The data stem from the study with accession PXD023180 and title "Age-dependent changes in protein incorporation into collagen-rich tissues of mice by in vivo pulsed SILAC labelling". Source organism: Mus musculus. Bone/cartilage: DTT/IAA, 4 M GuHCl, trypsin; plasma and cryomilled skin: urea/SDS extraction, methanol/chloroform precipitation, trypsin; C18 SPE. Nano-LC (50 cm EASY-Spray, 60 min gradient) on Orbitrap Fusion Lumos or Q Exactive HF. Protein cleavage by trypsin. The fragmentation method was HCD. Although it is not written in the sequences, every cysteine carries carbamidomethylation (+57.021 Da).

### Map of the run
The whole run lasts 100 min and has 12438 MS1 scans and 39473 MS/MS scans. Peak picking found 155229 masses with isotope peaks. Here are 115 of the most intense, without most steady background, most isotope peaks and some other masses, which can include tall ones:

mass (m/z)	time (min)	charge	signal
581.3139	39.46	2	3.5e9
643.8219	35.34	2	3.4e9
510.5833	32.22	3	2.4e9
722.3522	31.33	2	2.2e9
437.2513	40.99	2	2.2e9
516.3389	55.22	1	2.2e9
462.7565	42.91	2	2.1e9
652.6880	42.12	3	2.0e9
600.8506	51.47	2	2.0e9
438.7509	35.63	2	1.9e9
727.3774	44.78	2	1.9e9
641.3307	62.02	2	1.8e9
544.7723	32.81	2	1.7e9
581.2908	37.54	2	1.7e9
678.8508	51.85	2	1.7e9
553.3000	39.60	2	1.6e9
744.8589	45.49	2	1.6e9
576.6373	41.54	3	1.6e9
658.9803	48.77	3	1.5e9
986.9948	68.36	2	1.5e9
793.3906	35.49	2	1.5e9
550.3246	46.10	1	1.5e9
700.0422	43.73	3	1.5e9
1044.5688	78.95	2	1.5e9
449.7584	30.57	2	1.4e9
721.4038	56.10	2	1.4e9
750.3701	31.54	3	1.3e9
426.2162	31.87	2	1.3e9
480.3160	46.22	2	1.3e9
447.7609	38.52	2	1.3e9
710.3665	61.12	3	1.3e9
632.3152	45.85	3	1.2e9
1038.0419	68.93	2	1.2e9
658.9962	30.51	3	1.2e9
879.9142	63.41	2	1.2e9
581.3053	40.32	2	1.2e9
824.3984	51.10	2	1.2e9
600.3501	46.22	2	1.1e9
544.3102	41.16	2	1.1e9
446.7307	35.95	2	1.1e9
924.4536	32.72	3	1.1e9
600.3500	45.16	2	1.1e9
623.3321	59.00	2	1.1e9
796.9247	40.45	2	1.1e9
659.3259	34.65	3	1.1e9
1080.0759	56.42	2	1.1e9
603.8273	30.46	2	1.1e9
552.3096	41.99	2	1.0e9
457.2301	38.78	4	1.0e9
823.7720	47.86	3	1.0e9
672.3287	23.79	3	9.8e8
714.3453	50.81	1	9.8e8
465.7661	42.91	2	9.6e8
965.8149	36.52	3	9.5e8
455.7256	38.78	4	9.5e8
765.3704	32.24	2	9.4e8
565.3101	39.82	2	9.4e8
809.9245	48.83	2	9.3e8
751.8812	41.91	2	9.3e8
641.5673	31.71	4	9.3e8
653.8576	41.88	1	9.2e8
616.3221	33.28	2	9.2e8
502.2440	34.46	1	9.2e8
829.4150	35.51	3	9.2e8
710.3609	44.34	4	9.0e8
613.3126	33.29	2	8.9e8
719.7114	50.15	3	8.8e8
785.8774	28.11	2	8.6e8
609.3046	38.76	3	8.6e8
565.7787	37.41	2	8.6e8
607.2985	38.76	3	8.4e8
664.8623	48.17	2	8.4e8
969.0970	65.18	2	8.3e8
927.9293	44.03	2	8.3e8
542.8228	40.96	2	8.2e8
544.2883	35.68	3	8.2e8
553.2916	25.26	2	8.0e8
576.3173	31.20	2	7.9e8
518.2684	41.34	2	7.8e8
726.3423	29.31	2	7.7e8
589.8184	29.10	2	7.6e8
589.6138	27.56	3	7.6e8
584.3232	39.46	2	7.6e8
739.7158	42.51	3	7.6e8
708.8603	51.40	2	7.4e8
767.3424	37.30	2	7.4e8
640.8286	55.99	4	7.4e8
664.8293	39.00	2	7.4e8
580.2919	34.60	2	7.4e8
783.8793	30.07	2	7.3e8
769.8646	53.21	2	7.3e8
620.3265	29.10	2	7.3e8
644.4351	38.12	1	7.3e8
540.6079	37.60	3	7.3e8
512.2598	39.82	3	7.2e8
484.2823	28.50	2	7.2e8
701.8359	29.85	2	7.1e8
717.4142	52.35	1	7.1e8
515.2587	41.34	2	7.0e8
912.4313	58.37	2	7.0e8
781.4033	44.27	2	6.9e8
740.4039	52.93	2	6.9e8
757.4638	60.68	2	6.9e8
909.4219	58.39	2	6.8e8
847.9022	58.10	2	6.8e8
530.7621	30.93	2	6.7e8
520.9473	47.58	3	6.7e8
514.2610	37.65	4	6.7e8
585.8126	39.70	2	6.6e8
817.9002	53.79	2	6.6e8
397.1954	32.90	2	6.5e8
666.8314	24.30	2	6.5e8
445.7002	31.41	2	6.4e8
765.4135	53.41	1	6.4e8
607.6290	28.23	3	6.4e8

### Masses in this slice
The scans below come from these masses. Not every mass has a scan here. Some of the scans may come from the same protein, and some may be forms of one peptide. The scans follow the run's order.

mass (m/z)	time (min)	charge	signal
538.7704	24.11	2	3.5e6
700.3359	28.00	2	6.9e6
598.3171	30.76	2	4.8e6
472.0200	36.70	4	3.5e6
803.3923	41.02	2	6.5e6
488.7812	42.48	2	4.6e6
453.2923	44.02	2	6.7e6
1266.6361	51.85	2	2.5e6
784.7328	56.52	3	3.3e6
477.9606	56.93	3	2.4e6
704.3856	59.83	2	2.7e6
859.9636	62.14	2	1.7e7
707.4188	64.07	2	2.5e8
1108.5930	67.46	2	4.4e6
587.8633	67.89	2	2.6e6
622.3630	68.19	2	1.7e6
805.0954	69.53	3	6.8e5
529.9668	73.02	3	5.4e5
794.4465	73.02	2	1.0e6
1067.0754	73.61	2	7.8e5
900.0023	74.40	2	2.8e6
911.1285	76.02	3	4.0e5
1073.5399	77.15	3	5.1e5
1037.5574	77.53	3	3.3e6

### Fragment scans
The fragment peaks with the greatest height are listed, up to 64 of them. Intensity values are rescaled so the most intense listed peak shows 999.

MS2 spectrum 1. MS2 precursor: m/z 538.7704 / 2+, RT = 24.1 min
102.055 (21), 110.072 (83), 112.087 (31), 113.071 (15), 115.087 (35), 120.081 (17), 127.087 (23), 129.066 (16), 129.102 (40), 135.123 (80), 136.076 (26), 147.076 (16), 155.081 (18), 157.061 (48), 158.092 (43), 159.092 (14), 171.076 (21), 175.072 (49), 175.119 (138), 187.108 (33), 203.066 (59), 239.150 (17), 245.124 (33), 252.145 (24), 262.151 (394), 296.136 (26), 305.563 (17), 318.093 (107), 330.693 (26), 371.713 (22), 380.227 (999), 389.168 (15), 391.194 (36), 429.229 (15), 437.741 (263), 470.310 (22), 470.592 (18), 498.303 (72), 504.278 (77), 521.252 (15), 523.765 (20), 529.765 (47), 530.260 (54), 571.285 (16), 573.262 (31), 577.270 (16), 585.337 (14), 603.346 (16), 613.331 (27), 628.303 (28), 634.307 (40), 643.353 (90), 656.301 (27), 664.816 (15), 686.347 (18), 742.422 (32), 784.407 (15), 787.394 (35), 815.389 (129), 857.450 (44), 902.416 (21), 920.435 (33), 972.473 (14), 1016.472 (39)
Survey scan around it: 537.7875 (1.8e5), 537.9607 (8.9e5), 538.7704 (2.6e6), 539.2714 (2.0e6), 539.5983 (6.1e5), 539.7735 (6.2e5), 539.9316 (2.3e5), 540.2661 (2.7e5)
Candidate peptides:
1) SDDVRLESR, 0.99
Interpreted peaks: 175.119 (y1 +R), 262.151 (y2 +S), 391.194 (y3 +E), 504.278 (y4 +L), 330.693 (y5++ +R), 380.227 (y6++ +V), 437.741 (y7++ +D), 203.066 (b2 +SD), 318.093 (b3 +D), 573.262 (b5 +VR), 686.347 (b6 +L), 815.389 (b7 +E), 902.416 (b8 +S), 158.092 (y1-NH3), 245.124 (y2-NH3), 643.353 (y5-NH3), 742.422 (y6-NH3), 371.713 (y6-NH3++), 857.450 (y7-NH3), 429.229 (y7-NH3++), 972.473 (y8-NH3), 175.072 (a2), 787.394 (a7), 529.765 (precursor-H2O++), 530.260 (precursor-NH3++), 498.303 (int. VRLE), 102.055 (immonium E), 112.087 (immonium R-NH3)

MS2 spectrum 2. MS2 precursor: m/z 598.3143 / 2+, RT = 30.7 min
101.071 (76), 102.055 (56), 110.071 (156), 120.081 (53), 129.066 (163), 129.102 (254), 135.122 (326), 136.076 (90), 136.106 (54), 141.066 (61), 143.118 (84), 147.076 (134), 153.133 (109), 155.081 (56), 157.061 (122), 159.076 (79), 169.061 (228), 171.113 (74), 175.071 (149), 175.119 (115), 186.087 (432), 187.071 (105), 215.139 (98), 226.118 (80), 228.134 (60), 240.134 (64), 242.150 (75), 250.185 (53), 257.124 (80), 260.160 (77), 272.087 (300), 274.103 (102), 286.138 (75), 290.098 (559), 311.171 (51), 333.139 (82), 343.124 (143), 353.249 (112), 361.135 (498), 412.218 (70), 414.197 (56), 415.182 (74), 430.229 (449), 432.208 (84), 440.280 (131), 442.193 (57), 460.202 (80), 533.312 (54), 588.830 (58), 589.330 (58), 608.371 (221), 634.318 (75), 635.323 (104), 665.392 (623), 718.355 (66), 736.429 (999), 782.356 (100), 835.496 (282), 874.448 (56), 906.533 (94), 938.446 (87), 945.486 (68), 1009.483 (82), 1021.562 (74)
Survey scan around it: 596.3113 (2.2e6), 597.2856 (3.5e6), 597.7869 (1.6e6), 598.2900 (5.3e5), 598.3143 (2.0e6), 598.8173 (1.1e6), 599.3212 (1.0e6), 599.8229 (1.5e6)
Candidate peptides:
1) SSDAVAGPASSLK[+6.0201], 0.99
Interpreted peaks: 153.133 (y1 +K[+6.0201]), 353.249 (y3 +SL), 440.280 (y4 +S), 608.371 (y6 +PA), 665.392 (y7 +G), 736.429 (y8 +A), 835.496 (y9 +V), 906.533 (y10 +A), 1021.562 (y11 +D), 175.071 (b2 +SS), 290.098 (b3 +D), 361.135 (b4 +A), 460.202 (b5 +V), 135.122 (y1-H2O), 136.106 (y1-NH3), 157.061 (b2-H2O), 272.087 (b3-H2O), 343.124 (b4-H2O), 442.193 (b5-H2O), 147.076 (a2), 333.139 (a4), 432.208 (a5), 101.071 (int. AG-CO), 129.066 (int. AG), 141.066 (int. AS-H2O), 143.118 (int. AV-CO), 155.081 (int. GP), 159.076 (int. AS), 171.113 (int. AV), 187.071 (int. DA), 226.118 (int. AGP), 228.134 (int. VAG), 242.150 (int. AVA), 274.103 (int. SDA), 286.138 (int. DAV)

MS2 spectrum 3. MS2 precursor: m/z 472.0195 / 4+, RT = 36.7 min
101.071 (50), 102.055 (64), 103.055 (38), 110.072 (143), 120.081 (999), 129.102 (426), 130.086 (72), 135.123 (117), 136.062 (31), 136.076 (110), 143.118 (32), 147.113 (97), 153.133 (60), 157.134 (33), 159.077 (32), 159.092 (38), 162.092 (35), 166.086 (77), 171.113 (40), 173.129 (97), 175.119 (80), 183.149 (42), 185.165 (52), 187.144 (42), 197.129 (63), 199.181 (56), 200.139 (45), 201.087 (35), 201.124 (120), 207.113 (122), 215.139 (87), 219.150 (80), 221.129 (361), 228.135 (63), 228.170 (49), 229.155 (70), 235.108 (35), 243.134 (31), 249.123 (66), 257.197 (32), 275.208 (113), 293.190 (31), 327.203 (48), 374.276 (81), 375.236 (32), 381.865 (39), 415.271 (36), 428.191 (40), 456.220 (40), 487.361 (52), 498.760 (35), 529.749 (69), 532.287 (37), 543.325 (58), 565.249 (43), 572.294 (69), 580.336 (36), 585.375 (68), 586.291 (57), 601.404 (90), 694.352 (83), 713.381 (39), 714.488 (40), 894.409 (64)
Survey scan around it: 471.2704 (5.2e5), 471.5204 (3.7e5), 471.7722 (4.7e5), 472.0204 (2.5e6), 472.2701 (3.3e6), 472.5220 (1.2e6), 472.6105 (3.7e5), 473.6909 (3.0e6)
Candidate peptides:
1) FSEHQTKAEILNLVKK, 0.99
Interpreted peaks: 147.113 (y1 +K), 275.208 (y2 +K), 374.276 (y3 +V), 487.361 (y4 +L), 601.404 (y5 +N), 714.488 (y6 +L), 235.108 (b2 +FS), 529.749 (b9++), 586.291 (b10++ +I), 129.102 (y1-H2O), 130.086 (y1-NH3), 257.197 (y2-H2O), 456.220 (b8-H2O++), 207.113 (a2), 327.203 (int. NLV), 101.071 (immonium Q), 102.055 (immonium E), 110.072 (immonium H), 120.081 (immonium F)

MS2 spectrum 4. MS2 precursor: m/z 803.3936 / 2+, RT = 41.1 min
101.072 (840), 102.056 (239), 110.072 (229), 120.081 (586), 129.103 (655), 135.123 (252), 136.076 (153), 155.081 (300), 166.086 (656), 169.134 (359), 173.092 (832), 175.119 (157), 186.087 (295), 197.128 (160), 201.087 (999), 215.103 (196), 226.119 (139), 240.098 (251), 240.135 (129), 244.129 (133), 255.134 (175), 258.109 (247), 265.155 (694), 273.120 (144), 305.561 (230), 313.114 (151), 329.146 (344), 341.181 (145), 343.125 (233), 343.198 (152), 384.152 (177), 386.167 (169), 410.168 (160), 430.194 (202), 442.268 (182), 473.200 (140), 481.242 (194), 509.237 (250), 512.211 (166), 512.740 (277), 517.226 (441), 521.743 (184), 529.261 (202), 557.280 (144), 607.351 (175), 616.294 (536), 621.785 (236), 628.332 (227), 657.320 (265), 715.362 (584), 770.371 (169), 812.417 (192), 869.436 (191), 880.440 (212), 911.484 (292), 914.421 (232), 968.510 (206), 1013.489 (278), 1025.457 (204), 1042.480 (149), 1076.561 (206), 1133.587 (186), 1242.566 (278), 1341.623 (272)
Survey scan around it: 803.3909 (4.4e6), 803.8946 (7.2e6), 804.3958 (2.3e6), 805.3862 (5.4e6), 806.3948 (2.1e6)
Candidate peptides:
1) AEQGSGPVSGEKDVVF, 0.99
Interpreted peaks: 166.086 (y1 +F), 265.155 (y2 +V), 607.351 (y5 +KDV), 880.440 (y8 +SGE), 1076.561 (y10 +PV), 1133.587 (y11 +G), 201.087 (b2 +AE), 329.146 (b3 +Q), 386.167 (b4 +G), 473.200 (b5 +S), 1242.566 (b13), 621.785 (b13++), 1341.623 (b14 +V), 512.211 (b6-H2O), 173.092 (a2), 226.119 (int. VSG-H2O), 244.129 (int. VSG), 273.120 (int. QGS), 341.181 (int. SGPV), 343.198 (int. KDV), 430.194 (int. GEKD), 442.268 (int. KDVV), 101.072 (immonium Q), 102.056 (immonium E), 120.081 (immonium F)

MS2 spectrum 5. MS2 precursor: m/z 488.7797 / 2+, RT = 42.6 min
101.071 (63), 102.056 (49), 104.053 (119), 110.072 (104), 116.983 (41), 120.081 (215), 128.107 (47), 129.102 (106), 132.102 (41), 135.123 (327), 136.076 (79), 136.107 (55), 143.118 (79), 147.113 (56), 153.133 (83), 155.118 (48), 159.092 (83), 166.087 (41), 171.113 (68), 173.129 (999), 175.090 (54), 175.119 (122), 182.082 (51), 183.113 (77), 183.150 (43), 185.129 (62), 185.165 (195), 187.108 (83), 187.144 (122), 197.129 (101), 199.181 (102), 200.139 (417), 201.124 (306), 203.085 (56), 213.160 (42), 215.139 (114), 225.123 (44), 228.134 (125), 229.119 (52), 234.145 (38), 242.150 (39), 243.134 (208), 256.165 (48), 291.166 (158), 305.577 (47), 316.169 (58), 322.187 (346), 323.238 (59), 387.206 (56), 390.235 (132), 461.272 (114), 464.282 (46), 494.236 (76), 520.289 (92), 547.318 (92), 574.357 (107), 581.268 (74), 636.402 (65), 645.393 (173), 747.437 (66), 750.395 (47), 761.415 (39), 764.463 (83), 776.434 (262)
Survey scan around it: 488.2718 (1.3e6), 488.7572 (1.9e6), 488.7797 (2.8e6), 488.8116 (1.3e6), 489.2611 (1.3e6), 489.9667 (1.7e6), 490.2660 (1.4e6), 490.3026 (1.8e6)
Candidate peptides:
1) SIMALAVGSK, 0.99
Interpreted peaks: 147.113 (y1 +K), 234.145 (y2 +S), 291.166 (y3 +G), 390.235 (y4 +V), 461.272 (y5 +A), 574.357 (y6 +L), 645.393 (y7 +A), 776.434 (y8 +M), 201.124 (b2 +SI), 129.102 (y1-H2O), 183.113 (b2-H2O), 173.129 (a2), 228.134 (int. AVG), 256.165 (int. ALA), 316.169 (int. IMA), 387.206 (int. MALA), 104.053 (immonium M)

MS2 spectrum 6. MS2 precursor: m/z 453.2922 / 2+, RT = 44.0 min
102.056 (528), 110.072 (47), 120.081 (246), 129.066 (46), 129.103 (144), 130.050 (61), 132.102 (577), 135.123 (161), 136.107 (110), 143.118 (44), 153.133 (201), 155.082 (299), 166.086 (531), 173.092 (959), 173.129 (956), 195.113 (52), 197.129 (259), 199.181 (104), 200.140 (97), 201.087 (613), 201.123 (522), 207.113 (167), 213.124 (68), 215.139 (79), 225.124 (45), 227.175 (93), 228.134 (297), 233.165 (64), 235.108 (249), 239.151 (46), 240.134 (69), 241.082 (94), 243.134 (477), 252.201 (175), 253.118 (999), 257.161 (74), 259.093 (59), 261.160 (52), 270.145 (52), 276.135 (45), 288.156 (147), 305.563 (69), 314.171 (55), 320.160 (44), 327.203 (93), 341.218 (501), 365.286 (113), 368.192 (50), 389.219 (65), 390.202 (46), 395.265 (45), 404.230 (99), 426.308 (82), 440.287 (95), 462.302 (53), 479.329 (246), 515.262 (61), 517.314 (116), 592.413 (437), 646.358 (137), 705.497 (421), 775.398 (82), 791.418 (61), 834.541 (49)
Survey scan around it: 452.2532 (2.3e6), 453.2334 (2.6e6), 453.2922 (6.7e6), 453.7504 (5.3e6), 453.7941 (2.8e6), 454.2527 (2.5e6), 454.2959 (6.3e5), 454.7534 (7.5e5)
Candidate peptides:
1) AEILNLVK[+6.0201], 0.99
Interpreted peaks: 153.133 (y1 +K[+6.0201]), 252.201 (y2 +V), 365.286 (y3 +L), 479.329 (y4 +N), 592.413 (y5 +L), 705.497 (y6 +I), 834.541 (y7 +E), 201.087 (b2 +AE), 314.171 (b3 +I), 135.123 (y1-H2O), 136.107 (y1-NH3), 462.302 (y4-NH3), 173.092 (a2), 327.203 (int. NLV), 341.218 (int. ILN), 440.287 (int. LNLV), 102.056 (immonium E)

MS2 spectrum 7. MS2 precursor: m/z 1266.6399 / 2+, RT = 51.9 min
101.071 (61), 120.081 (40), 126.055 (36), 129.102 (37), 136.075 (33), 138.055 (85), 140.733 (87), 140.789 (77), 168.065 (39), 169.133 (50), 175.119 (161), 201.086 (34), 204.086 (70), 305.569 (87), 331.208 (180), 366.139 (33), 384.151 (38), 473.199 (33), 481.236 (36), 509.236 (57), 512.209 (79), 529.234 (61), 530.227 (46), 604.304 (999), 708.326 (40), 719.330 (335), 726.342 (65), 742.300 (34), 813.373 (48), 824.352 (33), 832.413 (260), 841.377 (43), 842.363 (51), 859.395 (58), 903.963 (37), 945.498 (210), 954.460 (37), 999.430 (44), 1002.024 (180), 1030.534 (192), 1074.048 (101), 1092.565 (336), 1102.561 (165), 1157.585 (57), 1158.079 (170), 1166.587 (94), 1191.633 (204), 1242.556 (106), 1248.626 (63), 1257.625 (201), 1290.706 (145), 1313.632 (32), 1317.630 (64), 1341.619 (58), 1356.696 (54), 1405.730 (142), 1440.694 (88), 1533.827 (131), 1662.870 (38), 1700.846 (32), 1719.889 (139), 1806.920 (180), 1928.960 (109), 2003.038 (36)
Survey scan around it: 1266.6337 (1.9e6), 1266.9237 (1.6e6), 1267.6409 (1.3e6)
Relative to scan 4, this peptide measures about 926.49 Da heavier. Shared peaks include that scan's b2, b5, b13 and b14. Shifted by that mass: that scan's y1 to 1092.565 (y10 here), y2 to 1191.633 (y11 here), y5 to 1533.827 (y14 here), y8 to 1806.920 (y17 here), y10 to 2003.038 (y19 here).
Candidate peptides:
1) AEQGSGPVSGEKDVVFLIDGSEGVR, 0.99
Interpreted peaks: 175.119 (y1 +R), 331.208 (y3 +GV), 604.304 (y6 +GSE), 719.330 (y7 +D), 832.413 (y8 +I), 945.498 (y9 +L), 1092.565 (y10 +F), 1191.633 (y11 +V), 1290.706 (y12 +V), 1405.730 (y13 +D), 1533.827 (y14 +K), 1662.870 (y15 +E), 1719.889 (y16 +G), 1806.920 (y17 +S), 903.963 (y17++), 2003.038 (y19 +PV), 1002.024 (y19++), 1030.534 (y20++ +G), 1074.048 (y21++ +S), 1102.561 (y22++ +G), 1166.587 (y23++ +Q), 201.086 (b2 +AE), 473.199 (b5 +QGS), 726.342 (b8 +GPV), 813.373 (b9 +S), 999.430 (b11 +GE), 1242.556 (b13 +KD), 1341.619 (b14 +V), 1440.694 (b15 +V), 1700.846 (b17 +FL), 1928.960 (b19 +ID), 1157.585 (y23-H2O++), 1158.079 (y23-NH3++), 512.209 (b6-H2O), 708.326 (b8-H2O), 1313.632 (a14), 1257.625 (precursor-H2O++), 101.071 (immonium Q), 120.081 (immonium F)

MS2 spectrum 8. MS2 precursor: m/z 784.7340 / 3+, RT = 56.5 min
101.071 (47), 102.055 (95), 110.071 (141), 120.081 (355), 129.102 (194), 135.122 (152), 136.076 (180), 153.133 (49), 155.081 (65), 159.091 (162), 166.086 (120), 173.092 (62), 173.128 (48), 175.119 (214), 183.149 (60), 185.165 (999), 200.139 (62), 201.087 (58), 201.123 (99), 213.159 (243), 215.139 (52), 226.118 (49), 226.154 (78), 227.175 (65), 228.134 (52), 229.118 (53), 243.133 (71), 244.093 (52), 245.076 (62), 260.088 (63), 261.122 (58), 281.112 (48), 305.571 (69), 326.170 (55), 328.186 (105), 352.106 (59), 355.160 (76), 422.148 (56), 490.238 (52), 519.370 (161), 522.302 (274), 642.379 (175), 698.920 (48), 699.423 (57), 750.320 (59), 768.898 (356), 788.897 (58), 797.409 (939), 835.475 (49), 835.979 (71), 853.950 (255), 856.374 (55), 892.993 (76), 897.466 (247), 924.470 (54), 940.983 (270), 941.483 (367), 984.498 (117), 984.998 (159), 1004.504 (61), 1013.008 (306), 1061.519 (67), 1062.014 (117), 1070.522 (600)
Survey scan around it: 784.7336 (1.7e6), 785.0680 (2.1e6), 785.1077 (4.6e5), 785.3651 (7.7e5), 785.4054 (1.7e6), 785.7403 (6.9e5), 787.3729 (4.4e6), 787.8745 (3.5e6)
Candidate peptides:
1) LVDGSSSLGPSNFNAIRDFVTR, 0.90
Interpreted peaks: 175.119 (y1 +R), 522.302 (y4 +FVT), 768.898 (y13++), 797.409 (y14++ +G), 853.950 (y15++ +L), 897.466 (y16++ +S), 940.983 (y17++ +S), 984.498 (y18++ +S), 1013.008 (y19++ +G), 1070.522 (y20++ +D), 213.159 (b2 +LV), 328.186 (b3 +D), 788.897 (y14-NH3++), 1004.504 (y19-NH3++), 1061.519 (y20-H2O++), 1062.014 (y20-NH3++), 185.165 (a2), 155.081 (int. GP), 173.128 (int. SL-CO), 201.123 (int. SL), 260.088 (int. DGS), 120.081 (immonium F), 941.483 (y17++ M+1), 984.998 (y18++ M+1)

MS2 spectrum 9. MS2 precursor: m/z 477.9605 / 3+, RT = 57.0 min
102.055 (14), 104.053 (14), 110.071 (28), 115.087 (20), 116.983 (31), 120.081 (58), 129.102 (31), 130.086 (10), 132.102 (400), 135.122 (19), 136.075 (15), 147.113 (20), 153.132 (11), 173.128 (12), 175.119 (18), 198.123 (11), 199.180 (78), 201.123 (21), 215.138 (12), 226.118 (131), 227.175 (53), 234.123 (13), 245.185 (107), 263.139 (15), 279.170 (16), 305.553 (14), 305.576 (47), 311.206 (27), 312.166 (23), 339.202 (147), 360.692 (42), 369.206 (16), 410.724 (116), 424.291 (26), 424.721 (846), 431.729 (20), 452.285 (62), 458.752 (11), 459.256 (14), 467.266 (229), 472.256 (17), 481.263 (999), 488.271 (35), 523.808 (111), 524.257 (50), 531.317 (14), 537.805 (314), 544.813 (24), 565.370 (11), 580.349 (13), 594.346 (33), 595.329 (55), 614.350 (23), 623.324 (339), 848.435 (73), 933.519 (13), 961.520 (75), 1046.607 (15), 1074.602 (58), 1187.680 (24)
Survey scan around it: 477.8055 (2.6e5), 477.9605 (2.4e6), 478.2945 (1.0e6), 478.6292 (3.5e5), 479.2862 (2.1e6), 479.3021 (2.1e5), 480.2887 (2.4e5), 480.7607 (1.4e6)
Candidate peptides:
1) TREHVPQLLLLL, 0.99
Interpreted peaks: 132.102 (y1 +L), 245.185 (y2 +L), 524.257 (b4), 623.324 (b5 +V), 312.166 (b5++), 360.692 (b6++ +P), 848.435 (b7 +Q), 424.721 (b7++), 961.520 (b8 +L), 481.263 (b8++), 1074.602 (b9 +L), 537.805 (b9++), 1187.680 (b10 +L), 594.346 (b10++), 227.175 (y2-H2O), 472.256 (b8-H2O++), 595.329 (a5), 933.519 (a8), 1046.607 (a9), 198.123 (int. PQ-CO), 226.118 (int. PQ), 339.202 (int. PQL), 452.285 (int. PQLL), 565.370 (int. PQLLL), 102.055 (immonium E), 110.071 (immonium H)

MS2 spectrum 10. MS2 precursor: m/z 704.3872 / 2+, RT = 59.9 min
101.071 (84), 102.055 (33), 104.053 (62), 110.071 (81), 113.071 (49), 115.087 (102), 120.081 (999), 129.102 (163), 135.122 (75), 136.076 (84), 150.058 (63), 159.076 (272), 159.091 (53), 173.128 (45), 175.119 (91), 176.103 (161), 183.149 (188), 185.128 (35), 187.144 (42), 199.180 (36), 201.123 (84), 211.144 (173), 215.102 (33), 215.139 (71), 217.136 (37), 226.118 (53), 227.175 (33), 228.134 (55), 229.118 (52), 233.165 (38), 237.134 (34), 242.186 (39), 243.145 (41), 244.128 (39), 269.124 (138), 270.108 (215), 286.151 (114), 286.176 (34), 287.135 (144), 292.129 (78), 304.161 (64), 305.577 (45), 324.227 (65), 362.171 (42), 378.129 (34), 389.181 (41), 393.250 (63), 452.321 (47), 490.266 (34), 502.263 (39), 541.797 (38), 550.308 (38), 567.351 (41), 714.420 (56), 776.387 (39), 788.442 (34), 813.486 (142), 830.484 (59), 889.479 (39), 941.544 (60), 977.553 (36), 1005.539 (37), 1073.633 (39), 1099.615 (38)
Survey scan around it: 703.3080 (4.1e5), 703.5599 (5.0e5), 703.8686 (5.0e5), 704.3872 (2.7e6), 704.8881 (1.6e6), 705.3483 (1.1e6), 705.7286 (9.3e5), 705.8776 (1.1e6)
Candidate peptides:
1) SGFPLLKDFVQR[+0.9840], 0.90
Interpreted peaks: 176.103 (y1 +R[+0.9840]), 304.161 (y2 +Q), 292.129 (b3 +SGF), 389.181 (b4 +P), 502.263 (b5 +L), 1005.539 (b9), 159.076 (y1-NH3), 286.151 (y2-H2O), 287.135 (y2-NH3), 776.387 (y6-NH3), 889.479 (y7-NH3), 1099.615 (y9-NH3), 324.227 (int. PLL), 362.171 (int. DFV), 452.321 (int. PLLK), 490.266 (int. KDFV), 567.351 (int. PLLKD), 714.420 (int. PLLKDF), 101.071 (immonium Q), 120.081 (immonium F)

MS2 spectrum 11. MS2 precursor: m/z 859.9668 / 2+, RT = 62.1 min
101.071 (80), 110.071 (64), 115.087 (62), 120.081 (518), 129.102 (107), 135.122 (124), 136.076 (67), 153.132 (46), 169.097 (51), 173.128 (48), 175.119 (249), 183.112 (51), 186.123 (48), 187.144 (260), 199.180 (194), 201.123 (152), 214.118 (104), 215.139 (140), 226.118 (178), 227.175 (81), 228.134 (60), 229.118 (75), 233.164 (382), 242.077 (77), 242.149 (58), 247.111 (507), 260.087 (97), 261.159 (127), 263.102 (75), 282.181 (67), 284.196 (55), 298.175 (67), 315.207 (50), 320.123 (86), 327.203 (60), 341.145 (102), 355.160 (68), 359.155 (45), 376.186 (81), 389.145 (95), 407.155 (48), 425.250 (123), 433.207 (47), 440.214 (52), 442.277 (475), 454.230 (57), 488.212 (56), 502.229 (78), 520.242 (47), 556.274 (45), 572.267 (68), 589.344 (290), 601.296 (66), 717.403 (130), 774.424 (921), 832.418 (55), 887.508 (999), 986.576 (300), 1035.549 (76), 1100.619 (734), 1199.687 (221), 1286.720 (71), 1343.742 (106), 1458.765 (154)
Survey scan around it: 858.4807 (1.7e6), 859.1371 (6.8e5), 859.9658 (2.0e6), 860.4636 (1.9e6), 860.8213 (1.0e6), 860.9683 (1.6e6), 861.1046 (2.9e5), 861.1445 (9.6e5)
Candidate peptides:
1) LFDGSVNVLGQFPAVR, 0.99
Interpreted peaks: 175.119 (y1 +R), 442.277 (y4 +PAV), 589.344 (y5 +F), 717.403 (y6 +Q), 774.424 (y7 +G), 887.508 (y8 +L), 986.576 (y9 +V), 1100.619 (y10 +N), 1199.687 (y11 +V), 1286.720 (y12 +S), 1343.742 (y13 +G), 1458.765 (y14 +D), 261.159 (b2 +LF), 376.186 (b3 +D), 433.207 (b4 +G), 520.242 (b5 +S), 832.418 (b8 +VNV), 425.250 (y4-NH3), 502.229 (b5-H2O), 601.296 (b6-H2O), 233.164 (a2), 169.097 (int. PA), 186.123 (int. VN-CO), 214.118 (int. VN), 242.077 (int. DGS-H2O), 260.087 (int. DGS), 263.102 (int. FD), 320.123 (int. FDG), 327.203 (int. NVL), 359.155 (int. DGSV), 407.155 (int. FDGS), 101.071 (immonium Q), 120.081 (immonium F)

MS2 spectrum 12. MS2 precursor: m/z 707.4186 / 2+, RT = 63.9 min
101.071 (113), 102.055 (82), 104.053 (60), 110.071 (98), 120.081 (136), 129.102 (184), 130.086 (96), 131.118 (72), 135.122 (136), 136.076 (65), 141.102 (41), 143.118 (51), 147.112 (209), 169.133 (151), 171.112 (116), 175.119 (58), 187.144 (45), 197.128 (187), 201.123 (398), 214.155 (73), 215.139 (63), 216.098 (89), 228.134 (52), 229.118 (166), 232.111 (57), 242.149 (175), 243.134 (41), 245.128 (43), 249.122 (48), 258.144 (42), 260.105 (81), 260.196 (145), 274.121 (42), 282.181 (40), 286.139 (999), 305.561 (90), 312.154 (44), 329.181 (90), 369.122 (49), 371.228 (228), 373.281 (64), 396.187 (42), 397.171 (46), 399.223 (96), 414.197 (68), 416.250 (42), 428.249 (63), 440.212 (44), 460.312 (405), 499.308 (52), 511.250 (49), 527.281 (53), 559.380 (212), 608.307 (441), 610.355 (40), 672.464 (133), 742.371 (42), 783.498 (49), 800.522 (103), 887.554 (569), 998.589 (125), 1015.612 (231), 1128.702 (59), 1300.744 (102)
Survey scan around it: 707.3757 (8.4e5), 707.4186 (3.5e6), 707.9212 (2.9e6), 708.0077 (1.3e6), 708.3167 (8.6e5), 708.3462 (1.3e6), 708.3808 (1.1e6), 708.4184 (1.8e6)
Candidate peptides:
1) IGDLQSQIVSLLK, 0.99
Interpreted peaks: 147.112 (y1 +K), 260.196 (y2 +L), 373.281 (y3 +L), 460.312 (y4 +S), 559.380 (y5 +V), 672.464 (y6 +I), 800.522 (y7 +Q), 887.554 (y8 +S), 1015.612 (y9 +Q), 1128.702 (y10 +L), 1300.744 (y12 +GD), 171.112 (b2 +IG), 286.139 (b3 +D), 399.223 (b4 +L), 527.281 (b5 +Q), 742.371 (b7 +SQ), 129.102 (y1-H2O), 130.086 (y1-NH3), 783.498 (y7-NH3), 998.589 (y9-NH3), 499.308 (y9-H2O++), 143.118 (a2), 258.144 (a3), 371.228 (a4), 201.123 (int. SL), 214.155 (int. LQ-CO), 216.098 (int. QS), 229.118 (int. DL), 242.149 (int. LQ), 329.181 (int. LQS), 414.197 (int. GDLQ), 428.249 (int. SQIV), 101.071 (immonium Q)

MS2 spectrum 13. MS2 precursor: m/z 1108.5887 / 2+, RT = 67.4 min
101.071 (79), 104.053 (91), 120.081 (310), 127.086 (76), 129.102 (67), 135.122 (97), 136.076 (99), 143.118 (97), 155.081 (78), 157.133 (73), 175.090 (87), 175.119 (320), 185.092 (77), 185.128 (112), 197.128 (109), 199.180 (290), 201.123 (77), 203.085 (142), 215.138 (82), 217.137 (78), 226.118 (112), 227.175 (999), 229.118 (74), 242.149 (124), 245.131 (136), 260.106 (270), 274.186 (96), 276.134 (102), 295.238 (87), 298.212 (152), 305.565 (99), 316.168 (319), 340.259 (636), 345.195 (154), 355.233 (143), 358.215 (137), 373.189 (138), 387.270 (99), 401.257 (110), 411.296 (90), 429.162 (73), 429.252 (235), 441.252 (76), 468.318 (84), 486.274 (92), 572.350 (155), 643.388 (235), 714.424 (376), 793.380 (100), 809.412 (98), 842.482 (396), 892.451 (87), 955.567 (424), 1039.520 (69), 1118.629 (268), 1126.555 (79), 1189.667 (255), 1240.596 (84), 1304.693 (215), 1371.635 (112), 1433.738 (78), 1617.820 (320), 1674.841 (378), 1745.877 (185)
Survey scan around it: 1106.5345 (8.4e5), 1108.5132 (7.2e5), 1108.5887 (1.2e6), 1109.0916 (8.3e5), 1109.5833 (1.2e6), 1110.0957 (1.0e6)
Candidate peptides:
1) LLLMAGPSEDAYLQAANALVR, 0.99
Interpreted peaks: 175.119 (y1 +R), 274.186 (y2 +V), 387.270 (y3 +L), 572.350 (y5 +NA), 643.388 (y6 +A), 714.424 (y7 +A), 842.482 (y8 +Q), 955.567 (y9 +L), 1118.629 (y10 +Y), 1189.667 (y11 +A), 1304.693 (y12 +D), 1433.738 (y13 +E), 1617.820 (y15 +PS), 809.412 (y15++), 1674.841 (y16 +G), 1745.877 (y17 +A), 227.175 (b2 +LL), 340.259 (b3 +L), 199.180 (a2), 127.086 (int. GP-CO), 155.081 (int. GP), 157.133 (int. AL-CO), 175.090 (int. MA-CO), 185.092 (int. PS), 185.128 (int. AL), 203.085 (int. MA), 217.137 (int. LM-CO), 226.118 (int. AGP), 242.149 (int. LQ), 245.131 (int. LM), 260.106 (int. MAG), 316.168 (int. LMA), 358.215 (int. LLM), 373.189 (int. LMAG), 429.162 (int. PSED), 429.252 (int. LLMA), 101.071 (immonium Q), 104.053 (immonium M), 136.076 (immonium Y)

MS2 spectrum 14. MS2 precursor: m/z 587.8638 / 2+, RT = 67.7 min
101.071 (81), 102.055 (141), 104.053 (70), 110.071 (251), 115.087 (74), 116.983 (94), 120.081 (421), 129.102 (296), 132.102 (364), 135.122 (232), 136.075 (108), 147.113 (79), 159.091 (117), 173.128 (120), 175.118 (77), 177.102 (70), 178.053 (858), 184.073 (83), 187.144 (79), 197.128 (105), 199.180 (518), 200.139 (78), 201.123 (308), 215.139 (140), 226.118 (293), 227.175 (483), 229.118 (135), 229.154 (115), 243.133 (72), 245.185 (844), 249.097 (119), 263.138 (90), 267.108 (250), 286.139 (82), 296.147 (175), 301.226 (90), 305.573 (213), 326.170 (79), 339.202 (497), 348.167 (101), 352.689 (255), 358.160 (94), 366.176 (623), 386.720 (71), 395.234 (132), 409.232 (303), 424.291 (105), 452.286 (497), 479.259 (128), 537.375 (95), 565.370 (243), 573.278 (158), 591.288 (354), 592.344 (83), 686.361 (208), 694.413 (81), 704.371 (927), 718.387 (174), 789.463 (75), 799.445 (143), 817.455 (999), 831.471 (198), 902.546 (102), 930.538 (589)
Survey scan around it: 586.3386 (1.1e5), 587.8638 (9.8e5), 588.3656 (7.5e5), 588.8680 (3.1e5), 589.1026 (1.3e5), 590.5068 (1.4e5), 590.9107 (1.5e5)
Relative to scan 9, the neutral mass is about 257.15 Da lighter. The peaks in common include scan 9's y1 and y2. Moved by the same mass, divided by the ion's charge: that scan's b4 to 267.108 (b2 here), b5 to 366.176 (b3 here), b7 to 591.288 (b5 here), b7++ to 296.147 (b5++ here), b8 to 704.371 (b6 here).
Candidate peptides:
1) EHVPQLLLLL, 0.99
Interpreted peaks: 132.102 (y1 +L), 245.185 (y2 +L), 267.108 (b2 +EH), 366.176 (b3 +V), 591.288 (b5 +PQ), 296.147 (b5++), 704.371 (b6 +L), 352.689 (b6++), 817.455 (b7 +L), 409.232 (b7++), 930.538 (b8 +L), 227.175 (y2-H2O), 249.097 (b2-H2O), 348.167 (b3-H2O), 573.278 (b5-H2O), 686.361 (b6-H2O), 799.445 (b7-H2O), 102.055 (a1), 789.463 (a7), 902.546 (a8), 197.128 (int. VP), 226.118 (int. PQ), 339.202 (int. PQL), 452.286 (int. PQLL), 565.370 (int. PQLLL), 101.071 (immonium Q), 110.071 (immonium H)

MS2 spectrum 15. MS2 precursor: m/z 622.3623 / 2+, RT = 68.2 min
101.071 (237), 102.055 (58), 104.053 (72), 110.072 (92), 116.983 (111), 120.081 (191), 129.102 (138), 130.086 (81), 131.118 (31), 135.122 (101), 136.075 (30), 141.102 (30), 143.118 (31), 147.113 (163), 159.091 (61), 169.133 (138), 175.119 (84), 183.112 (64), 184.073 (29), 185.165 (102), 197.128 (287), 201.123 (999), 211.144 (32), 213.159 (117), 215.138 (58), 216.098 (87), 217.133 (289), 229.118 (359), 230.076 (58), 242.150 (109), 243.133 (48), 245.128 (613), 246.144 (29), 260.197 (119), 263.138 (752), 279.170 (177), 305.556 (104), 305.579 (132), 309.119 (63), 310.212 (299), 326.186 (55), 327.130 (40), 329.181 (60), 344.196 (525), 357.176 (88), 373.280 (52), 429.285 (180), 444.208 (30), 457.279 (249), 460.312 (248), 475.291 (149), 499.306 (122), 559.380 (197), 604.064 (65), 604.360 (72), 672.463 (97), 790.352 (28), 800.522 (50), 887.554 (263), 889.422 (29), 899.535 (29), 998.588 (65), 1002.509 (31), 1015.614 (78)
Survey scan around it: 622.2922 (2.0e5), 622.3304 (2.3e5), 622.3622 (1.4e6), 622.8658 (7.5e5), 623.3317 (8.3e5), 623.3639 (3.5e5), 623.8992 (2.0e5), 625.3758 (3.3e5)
Relative to scan 12, this peptide measures about 170.11 Da lighter. Recurring here: scan 12's y2, y3, y4, y5, y6, y7, y8 and y9. Shifted by that mass: that scan's b4 to 229.118 (b2 here), b5 to 357.176 (b3 here).
Candidate peptides:
1) DLQSQIVSLLK, 0.90
Interpreted peaks: 147.113 (y1 +K), 260.197 (y2 +L), 373.280 (y3 +L), 460.312 (y4 +S), 559.380 (y5 +V), 672.463 (y6 +I), 800.522 (y7 +Q), 887.554 (y8 +S), 1015.614 (y9 +Q), 229.118 (b2 +DL), 357.176 (b3 +Q), 444.208 (b4 +S), 129.102 (y1-H2O), 130.086 (y1-NH3), 998.588 (y9-NH3), 499.306 (y9-H2O++), 201.123 (a2), 329.181 (a3), 101.071 (immonium Q)

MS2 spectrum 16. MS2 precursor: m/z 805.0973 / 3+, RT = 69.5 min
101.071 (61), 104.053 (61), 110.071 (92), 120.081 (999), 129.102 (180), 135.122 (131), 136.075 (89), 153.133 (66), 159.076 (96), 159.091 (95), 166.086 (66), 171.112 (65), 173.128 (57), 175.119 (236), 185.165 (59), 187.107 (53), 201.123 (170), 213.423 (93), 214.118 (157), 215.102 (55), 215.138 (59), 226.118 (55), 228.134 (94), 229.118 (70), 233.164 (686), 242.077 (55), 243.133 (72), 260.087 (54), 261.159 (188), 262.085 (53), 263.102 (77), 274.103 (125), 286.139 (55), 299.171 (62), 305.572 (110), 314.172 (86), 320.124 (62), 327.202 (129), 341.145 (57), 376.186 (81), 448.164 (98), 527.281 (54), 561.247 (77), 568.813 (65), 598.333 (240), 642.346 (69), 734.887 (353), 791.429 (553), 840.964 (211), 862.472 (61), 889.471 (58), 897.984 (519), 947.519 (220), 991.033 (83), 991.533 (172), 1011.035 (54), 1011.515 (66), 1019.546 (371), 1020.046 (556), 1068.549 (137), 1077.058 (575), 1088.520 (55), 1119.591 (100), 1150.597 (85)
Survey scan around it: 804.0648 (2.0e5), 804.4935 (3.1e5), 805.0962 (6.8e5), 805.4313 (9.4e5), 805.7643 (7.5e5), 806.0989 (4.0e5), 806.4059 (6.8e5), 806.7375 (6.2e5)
Compared with scan 11, this peptide measures about 694.35 Da heavier. The peaks in common include scan 11's b2, b3 and y1.
Candidate peptides:
1) LFDGSVNVLGQFPAVRDFLYR, 0.99
Interpreted peaks: 175.119 (y1 +R), 598.333 (y4 +FLY), 568.813 (y9++), 642.346 (y10++ +F), 734.887 (y12++ +GQ), 791.429 (y13++ +L), 840.964 (y14++ +V), 897.984 (y15++ +N), 947.519 (y16++ +V), 991.033 (y17++ +S), 1019.546 (y18++ +G), 1077.058 (y19++ +D), 1150.597 (y20++ +F), 261.159 (b2 +LF), 376.186 (b3 +D), 1119.591 (y9-NH3), 889.471 (y15-NH3++), 1011.035 (y18-NH3++), 1068.549 (y19-NH3++), 233.164 (a2), 171.112 (int. LG), 187.107 (int. SV), 214.118 (int. VN), 242.077 (int. DGS-H2O), 260.087 (int. DGS), 263.102 (int. FD), 299.171 (int. LGQ), 320.124 (int. FDG), 327.202 (int. NVL), 101.071 (immonium Q), 120.081 (immonium F), 136.075 (immonium Y), 991.533 (y17++ M+1), 1020.046 (y18++ M+1)

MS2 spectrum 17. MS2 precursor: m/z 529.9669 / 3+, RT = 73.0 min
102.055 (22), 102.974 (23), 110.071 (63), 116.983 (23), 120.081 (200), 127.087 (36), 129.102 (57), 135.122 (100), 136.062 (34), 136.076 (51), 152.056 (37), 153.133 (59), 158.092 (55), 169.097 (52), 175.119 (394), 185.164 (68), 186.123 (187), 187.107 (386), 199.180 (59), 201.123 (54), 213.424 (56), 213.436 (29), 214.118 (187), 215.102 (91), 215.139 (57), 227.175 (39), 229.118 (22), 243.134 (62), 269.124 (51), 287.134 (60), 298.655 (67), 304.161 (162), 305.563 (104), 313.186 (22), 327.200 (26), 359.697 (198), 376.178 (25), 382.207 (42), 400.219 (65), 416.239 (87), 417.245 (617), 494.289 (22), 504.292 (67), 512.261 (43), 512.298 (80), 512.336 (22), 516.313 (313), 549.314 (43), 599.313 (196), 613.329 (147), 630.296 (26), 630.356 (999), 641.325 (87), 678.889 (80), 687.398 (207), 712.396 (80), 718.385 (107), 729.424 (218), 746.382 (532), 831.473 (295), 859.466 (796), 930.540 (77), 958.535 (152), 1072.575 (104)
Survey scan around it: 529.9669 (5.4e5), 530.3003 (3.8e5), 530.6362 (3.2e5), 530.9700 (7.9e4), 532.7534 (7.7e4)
Candidate peptides:
1) DVIRDFLVNVLER, 0.99
Interpreted peaks: 175.119 (y1 +R), 304.161 (y2 +E), 417.245 (y3 +L), 516.313 (y4 +V), 630.356 (y5 +N), 729.424 (y6 +V), 687.398 (y11++), 215.102 (b2 +DV), 599.313 (b5 +IRD), 746.382 (b6 +F), 859.466 (b7 +L), 958.535 (b8 +V), 1072.575 (b9 +N), 158.092 (y1-NH3), 287.134 (y2-NH3), 400.219 (y3-NH3), 613.329 (y5-NH3), 712.396 (y6-NH3), 678.889 (y11-NH3++), 187.107 (a2), 718.385 (a6), 831.473 (a7), 930.540 (a8), 186.123 (int. VN-CO), 214.118 (int. VN), 215.139 (int. LE-CO), 243.134 (int. LE), 313.186 (int. VNV), 327.200 (int. LVN), 102.055 (immonium E), 120.081 (immonium F)

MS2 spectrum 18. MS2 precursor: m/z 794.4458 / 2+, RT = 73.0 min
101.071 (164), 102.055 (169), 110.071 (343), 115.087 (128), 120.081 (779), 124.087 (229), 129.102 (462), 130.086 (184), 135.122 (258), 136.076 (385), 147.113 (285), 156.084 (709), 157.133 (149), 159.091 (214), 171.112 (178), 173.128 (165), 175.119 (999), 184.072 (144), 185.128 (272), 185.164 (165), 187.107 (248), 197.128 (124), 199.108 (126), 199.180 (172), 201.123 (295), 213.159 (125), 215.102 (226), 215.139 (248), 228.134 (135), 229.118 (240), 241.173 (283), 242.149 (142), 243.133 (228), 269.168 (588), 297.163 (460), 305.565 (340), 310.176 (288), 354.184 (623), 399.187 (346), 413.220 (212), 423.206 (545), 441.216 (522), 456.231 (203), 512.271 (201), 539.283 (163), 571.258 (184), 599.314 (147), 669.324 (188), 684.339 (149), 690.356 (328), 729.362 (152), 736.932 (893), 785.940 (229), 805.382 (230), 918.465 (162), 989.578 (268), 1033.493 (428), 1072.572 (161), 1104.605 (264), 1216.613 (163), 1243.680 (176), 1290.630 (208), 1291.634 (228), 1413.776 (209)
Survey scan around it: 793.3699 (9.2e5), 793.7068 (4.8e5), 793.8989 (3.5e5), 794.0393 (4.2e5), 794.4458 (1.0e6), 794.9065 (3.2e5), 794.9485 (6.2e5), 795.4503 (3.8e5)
The same neutral mass as scan 17, in a different charge state and at about the same time. The peaks in common include that scan's b2, b5, b9 and y1.
Candidate peptides:
1) DVIRDFLVNVLER, 0.99
Interpreted peaks: 175.119 (y1 +R), 989.578 (y8), 1104.605 (y9 +D), 736.932 (y12++ +VIR), 215.102 (b2 +DV), 599.314 (b5 +IRD), 1072.572 (b9), 1413.776 (b12 +VLE), 1243.680 (y10-NH3), 310.176 (b3-H2O), 729.362 (b6-NH3), 187.107 (a2), 102.055 (immonium E), 120.081 (immonium F)

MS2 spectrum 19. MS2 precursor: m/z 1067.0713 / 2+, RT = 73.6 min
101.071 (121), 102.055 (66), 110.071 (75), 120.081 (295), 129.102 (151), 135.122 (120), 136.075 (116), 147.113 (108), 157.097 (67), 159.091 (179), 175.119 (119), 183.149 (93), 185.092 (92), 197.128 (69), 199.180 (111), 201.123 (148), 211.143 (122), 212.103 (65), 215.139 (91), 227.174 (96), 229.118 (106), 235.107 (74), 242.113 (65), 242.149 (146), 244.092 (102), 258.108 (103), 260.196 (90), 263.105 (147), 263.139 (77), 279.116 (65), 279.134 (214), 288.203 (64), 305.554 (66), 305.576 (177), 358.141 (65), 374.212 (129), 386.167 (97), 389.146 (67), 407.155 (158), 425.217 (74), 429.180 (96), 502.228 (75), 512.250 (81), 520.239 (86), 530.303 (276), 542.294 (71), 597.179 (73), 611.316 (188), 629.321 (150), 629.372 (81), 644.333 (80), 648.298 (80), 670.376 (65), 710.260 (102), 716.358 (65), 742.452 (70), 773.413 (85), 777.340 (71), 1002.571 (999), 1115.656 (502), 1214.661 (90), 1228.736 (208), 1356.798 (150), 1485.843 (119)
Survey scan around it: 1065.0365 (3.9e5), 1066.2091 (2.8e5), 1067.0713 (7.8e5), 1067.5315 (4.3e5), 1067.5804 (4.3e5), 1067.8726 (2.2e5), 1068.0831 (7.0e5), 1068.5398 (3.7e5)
Candidate peptides:
1) SFGDLQEQILPYLVGVAQR, 0.99
Interpreted peaks: 175.119 (y1 +R), 374.212 (y3 +AQ), 530.303 (y5 +GV), 629.372 (y6 +V), 742.452 (y7 +L), 1002.571 (y9 +PY), 1115.656 (y10 +L), 1228.736 (y11 +I), 1356.798 (y12 +Q), 1485.843 (y13 +E), 235.107 (b2 +SF), 407.155 (b4 +GD), 520.239 (b5 +L), 648.298 (b6 +Q), 777.340 (b7 +E), 389.146 (b4-H2O), 502.228 (b5-H2O), 129.102 (int. VG-CO), 157.097 (int. VG), 183.149 (int. LP-CO), 199.180 (int. IL-CO), 201.123 (int. DL-CO), 211.143 (int. LP), 227.174 (int. IL), 229.118 (int. DL), 242.149 (int. LQ), 258.108 (int. QE), 386.167 (int. QEQ), 101.071 (immonium Q), 102.055 (immonium E), 120.081 (immonium F), 136.075 (immonium Y)

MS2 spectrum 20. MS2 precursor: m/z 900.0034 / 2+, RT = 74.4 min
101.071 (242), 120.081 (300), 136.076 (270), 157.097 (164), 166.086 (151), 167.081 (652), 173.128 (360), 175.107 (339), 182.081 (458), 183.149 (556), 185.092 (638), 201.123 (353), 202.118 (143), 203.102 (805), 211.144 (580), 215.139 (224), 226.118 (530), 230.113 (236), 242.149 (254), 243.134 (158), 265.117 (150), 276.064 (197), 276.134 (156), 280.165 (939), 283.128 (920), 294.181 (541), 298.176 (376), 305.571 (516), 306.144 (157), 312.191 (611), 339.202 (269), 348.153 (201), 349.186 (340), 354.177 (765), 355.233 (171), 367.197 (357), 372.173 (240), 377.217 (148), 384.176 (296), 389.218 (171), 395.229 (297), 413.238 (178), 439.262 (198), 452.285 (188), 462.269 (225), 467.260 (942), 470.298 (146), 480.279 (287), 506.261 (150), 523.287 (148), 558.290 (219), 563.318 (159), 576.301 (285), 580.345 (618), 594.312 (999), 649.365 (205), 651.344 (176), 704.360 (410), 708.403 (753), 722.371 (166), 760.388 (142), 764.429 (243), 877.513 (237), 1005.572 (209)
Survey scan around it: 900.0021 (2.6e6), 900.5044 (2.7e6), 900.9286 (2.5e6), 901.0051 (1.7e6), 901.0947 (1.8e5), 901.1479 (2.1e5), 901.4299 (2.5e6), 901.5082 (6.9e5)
Candidate peptides:
1) SLPSLPQQLIQPLTTY, 0.90
Interpreted peaks: 182.081 (y1 +Y), 283.128 (y2 +T), 384.176 (y3 +T), 594.312 (y5 +PL), 722.371 (y6 +Q), 201.123 (b2 +SL), 298.176 (b3 +P), 265.117 (y2-H2O), 576.301 (y5-H2O), 704.360 (y6-H2O), 280.165 (b3-H2O), 367.197 (b4-H2O), 480.279 (b5-H2O), 173.128 (a2), 294.181 (int. PLT-H2O), 312.191 (int. PLT), 339.202 (int. LPQ), 354.177 (int. PQQ), 355.233 (int. QLI), 395.229 (int. PSLP), 413.238 (int. PLTT), 452.285 (int. LIQP), 467.260 (int. LPQQ), 523.287 (int. PSLPQ), 580.345 (int. PQQLI), 651.344 (int. PSLPQQ), 708.403 (int. PQQLIQ), 101.071 (immonium Q), 136.076 (immonium Y)

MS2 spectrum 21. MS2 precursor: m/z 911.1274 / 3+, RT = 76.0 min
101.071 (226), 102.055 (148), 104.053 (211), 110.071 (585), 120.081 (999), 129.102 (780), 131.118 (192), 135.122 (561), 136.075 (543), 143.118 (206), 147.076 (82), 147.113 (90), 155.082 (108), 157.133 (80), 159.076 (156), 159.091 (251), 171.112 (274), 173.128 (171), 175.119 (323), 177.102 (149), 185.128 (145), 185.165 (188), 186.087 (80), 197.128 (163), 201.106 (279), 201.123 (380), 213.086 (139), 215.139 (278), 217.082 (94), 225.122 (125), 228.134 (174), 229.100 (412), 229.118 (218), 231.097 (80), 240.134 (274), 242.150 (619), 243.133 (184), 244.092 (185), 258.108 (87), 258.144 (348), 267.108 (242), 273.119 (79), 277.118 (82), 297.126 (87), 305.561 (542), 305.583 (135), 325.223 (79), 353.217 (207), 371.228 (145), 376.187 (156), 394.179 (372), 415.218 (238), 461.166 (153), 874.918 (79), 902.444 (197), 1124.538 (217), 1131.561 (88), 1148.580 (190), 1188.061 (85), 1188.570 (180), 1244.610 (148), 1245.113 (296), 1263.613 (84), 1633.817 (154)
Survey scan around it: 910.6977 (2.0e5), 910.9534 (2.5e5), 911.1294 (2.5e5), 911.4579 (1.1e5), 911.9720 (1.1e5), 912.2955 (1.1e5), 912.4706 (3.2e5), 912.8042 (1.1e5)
Candidate peptides:
1) GLSLVGGESAN[+0.9840]IGQALDFVVENHFTR, 0.50
2) GLSLVGGESANIGQ[+0.9840]ALDFVVENHFTR, 0.35
Positional isomers that this scan does not fully resolve.
Interpreted peaks under the best match: 175.119 (y1 +R), 902.444 (y7), 1148.580 (y9 +FV), 1263.613 (y10 +D), 171.112 (b2 +GL), 258.144 (b3 +S), 371.228 (b4 +L), 240.134 (b3-H2O), 353.217 (b4-H2O), 143.118 (a2), 244.092 (int. GGE), 376.187 (int. LDF), 101.071 (immonium Q), 102.055 (immonium E), 110.071 (immonium H), 120.081 (immonium F)

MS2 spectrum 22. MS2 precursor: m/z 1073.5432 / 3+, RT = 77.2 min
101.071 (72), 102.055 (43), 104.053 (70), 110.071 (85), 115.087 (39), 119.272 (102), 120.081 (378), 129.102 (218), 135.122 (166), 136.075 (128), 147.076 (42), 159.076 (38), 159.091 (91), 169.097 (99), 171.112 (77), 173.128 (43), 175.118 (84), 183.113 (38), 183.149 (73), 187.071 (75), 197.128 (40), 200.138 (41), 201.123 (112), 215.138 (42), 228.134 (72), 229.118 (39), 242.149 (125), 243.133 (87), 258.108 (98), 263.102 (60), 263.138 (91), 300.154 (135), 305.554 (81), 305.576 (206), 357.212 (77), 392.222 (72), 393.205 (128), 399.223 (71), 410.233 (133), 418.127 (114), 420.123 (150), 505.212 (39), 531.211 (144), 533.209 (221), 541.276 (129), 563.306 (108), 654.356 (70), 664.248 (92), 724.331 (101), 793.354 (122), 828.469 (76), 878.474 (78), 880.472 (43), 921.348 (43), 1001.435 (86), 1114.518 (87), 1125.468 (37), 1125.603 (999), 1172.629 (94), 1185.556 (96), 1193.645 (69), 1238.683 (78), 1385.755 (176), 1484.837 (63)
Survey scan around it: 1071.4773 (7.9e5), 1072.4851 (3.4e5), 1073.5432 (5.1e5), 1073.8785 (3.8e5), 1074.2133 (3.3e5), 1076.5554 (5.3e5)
Candidate peptides:
1) AADEDELKEIAFDSSLVFIPAEFRPAPLQ, 0.90
Interpreted peaks: 147.076 (y1 +Q), 357.212 (y3 +PL), 828.469 (y7), 1125.603 (y10 +PAE), 563.306 (y10++), 1238.683 (y11 +I), 1385.755 (y12 +F), 258.108 (b3 +AAD), 1001.435 (b9), 1114.518 (b10 +I), 1185.556 (b11 +A), 724.331 (b13++ +FD), 242.149 (y2-H2O), 243.133 (y2-NH3), 115.087 (a2), 101.071 (immonium Q), 102.055 (immonium E), 120.081 (immonium F)

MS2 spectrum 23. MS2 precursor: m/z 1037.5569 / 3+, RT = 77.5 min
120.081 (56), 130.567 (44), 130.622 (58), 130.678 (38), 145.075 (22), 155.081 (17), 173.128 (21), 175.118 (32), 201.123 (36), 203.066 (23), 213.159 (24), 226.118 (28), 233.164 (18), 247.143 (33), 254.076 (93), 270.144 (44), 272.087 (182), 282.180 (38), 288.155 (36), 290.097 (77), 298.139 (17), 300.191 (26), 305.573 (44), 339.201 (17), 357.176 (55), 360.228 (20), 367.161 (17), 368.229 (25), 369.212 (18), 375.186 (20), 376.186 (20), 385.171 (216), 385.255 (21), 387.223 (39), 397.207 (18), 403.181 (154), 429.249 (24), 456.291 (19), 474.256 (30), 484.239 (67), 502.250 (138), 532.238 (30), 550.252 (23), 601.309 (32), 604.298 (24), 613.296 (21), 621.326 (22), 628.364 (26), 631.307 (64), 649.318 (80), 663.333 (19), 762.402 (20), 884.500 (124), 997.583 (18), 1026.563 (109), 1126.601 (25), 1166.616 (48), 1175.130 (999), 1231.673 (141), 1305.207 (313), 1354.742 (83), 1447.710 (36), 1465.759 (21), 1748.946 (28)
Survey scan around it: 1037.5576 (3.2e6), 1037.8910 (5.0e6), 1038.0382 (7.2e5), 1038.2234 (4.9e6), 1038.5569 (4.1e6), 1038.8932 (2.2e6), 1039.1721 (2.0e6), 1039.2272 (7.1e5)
Candidate peptides:
1) DSSLVFIPAEFRPAPLQNMLPSLMAPLR, 0.99
Interpreted peaks: 175.118 (y1 +R), 385.255 (y3 +PL), 456.291 (y4 +A), 884.500 (y8), 997.583 (y9 +L), 1748.946 (y16), 1026.563 (y18++ +FR), 1126.601 (y20++ +AE), 1175.130 (y21++ +P), 1231.673 (y22++ +I), 1305.207 (y23++ +F), 1354.742 (y24++ +V), 203.066 (b2 +DS), 290.097 (b3 +S), 403.181 (b4 +L), 502.250 (b5 +V), 649.318 (b6 +F), 762.402 (b7 +I), 368.229 (y3-NH3), 1166.616 (y21-NH3++), 272.087 (b3-H2O), 385.171 (b4-H2O), 484.239 (b5-H2O), 631.307 (b6-H2O), 375.186 (a4), 474.256 (a5), 621.326 (a6), 173.128 (int. SL-CO), 201.123 (int. SL), 213.159 (int. LV), 247.143 (int. VF), 270.144 (int. SSL-H2O), 282.180 (int. IPA), 288.155 (int. SSL), 298.139 (int. PAE), 300.191 (int. SLV), 339.201 (int. PLQ), 360.228 (int. LVF), 387.223 (int. SSLV), 429.249 (int. FIPA), 601.309 (int. PAEFR), 120.081 (immonium F)

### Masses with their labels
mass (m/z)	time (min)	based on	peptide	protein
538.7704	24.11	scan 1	SDDVRLESR	Col6a3
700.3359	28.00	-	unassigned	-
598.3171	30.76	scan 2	SSDAVAGPASSLK[+6.0201]	Col6a3
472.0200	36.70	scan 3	FSEHQTKAEILNLVKK	Col6a3
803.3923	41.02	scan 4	AEQGSGPVSGEKDVVF	Col6a3
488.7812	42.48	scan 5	SIMALAVGSK	Col6a3
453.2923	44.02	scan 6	AEILNLVK[+6.0201]	Col6a3
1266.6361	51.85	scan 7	AEQGSGPVSGEKDVVFLIDGSEGVR	Col6a3
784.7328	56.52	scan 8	LVDGSSSLGPSNFNAIRDFVTR	Col6a3
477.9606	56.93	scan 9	TREHVPQLLLLL	Col6a3
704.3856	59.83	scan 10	SGFPLLKDFVQR[+0.9840]	Col6a3
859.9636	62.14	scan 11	LFDGSVNVLGQFPAVR	Col6a3
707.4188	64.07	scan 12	IGDLQSQIVSLLK	Col6a3
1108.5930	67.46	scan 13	LLLMAGPSEDAYLQAANALVR	Col6a3
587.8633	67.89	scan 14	EHVPQLLLLL	Col6a3
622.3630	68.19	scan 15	DLQSQIVSLLK	Col6a3
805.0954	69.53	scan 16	LFDGSVNVLGQFPAVRDFLYR	Col6a3
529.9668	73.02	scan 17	DVIRDFLVNVLER	Col6a3
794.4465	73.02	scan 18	DVIRDFLVNVLER	Col6a3
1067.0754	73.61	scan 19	SFGDLQEQILPYLVGVAQR	Col6a3
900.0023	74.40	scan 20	SLPSLPQQLIQPLTTY	Col6a3
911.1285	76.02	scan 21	GLSLVGGESAN[+0.9840]IGQALDFVVENHFTR (site uncertain)	Col6a3
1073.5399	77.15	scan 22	AADEDELKEIAFDSSLVFIPAEFRPAPLQ	Col6a3
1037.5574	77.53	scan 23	DSSLVFIPAEFRPAPLQNMLPSLMAPLR	Col6a3

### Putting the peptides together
- Scans 1, 2, 3, 4, 5, 6, 7, 8, 9, 10, 11, 12, 13, 14, 15, 16, 17, 18, 19, 20, 21, 22 and 23: 22 peptides of Collagen alpha-3(VI) chain (Col6a3, E9PWQ3). These scans cover residues 258-270, 310-335, 406-424, 448-469, 575-624, 738-767, 803-818, 840-860, 880-904, 951-963 and 1001-1050 of its 3284 residues.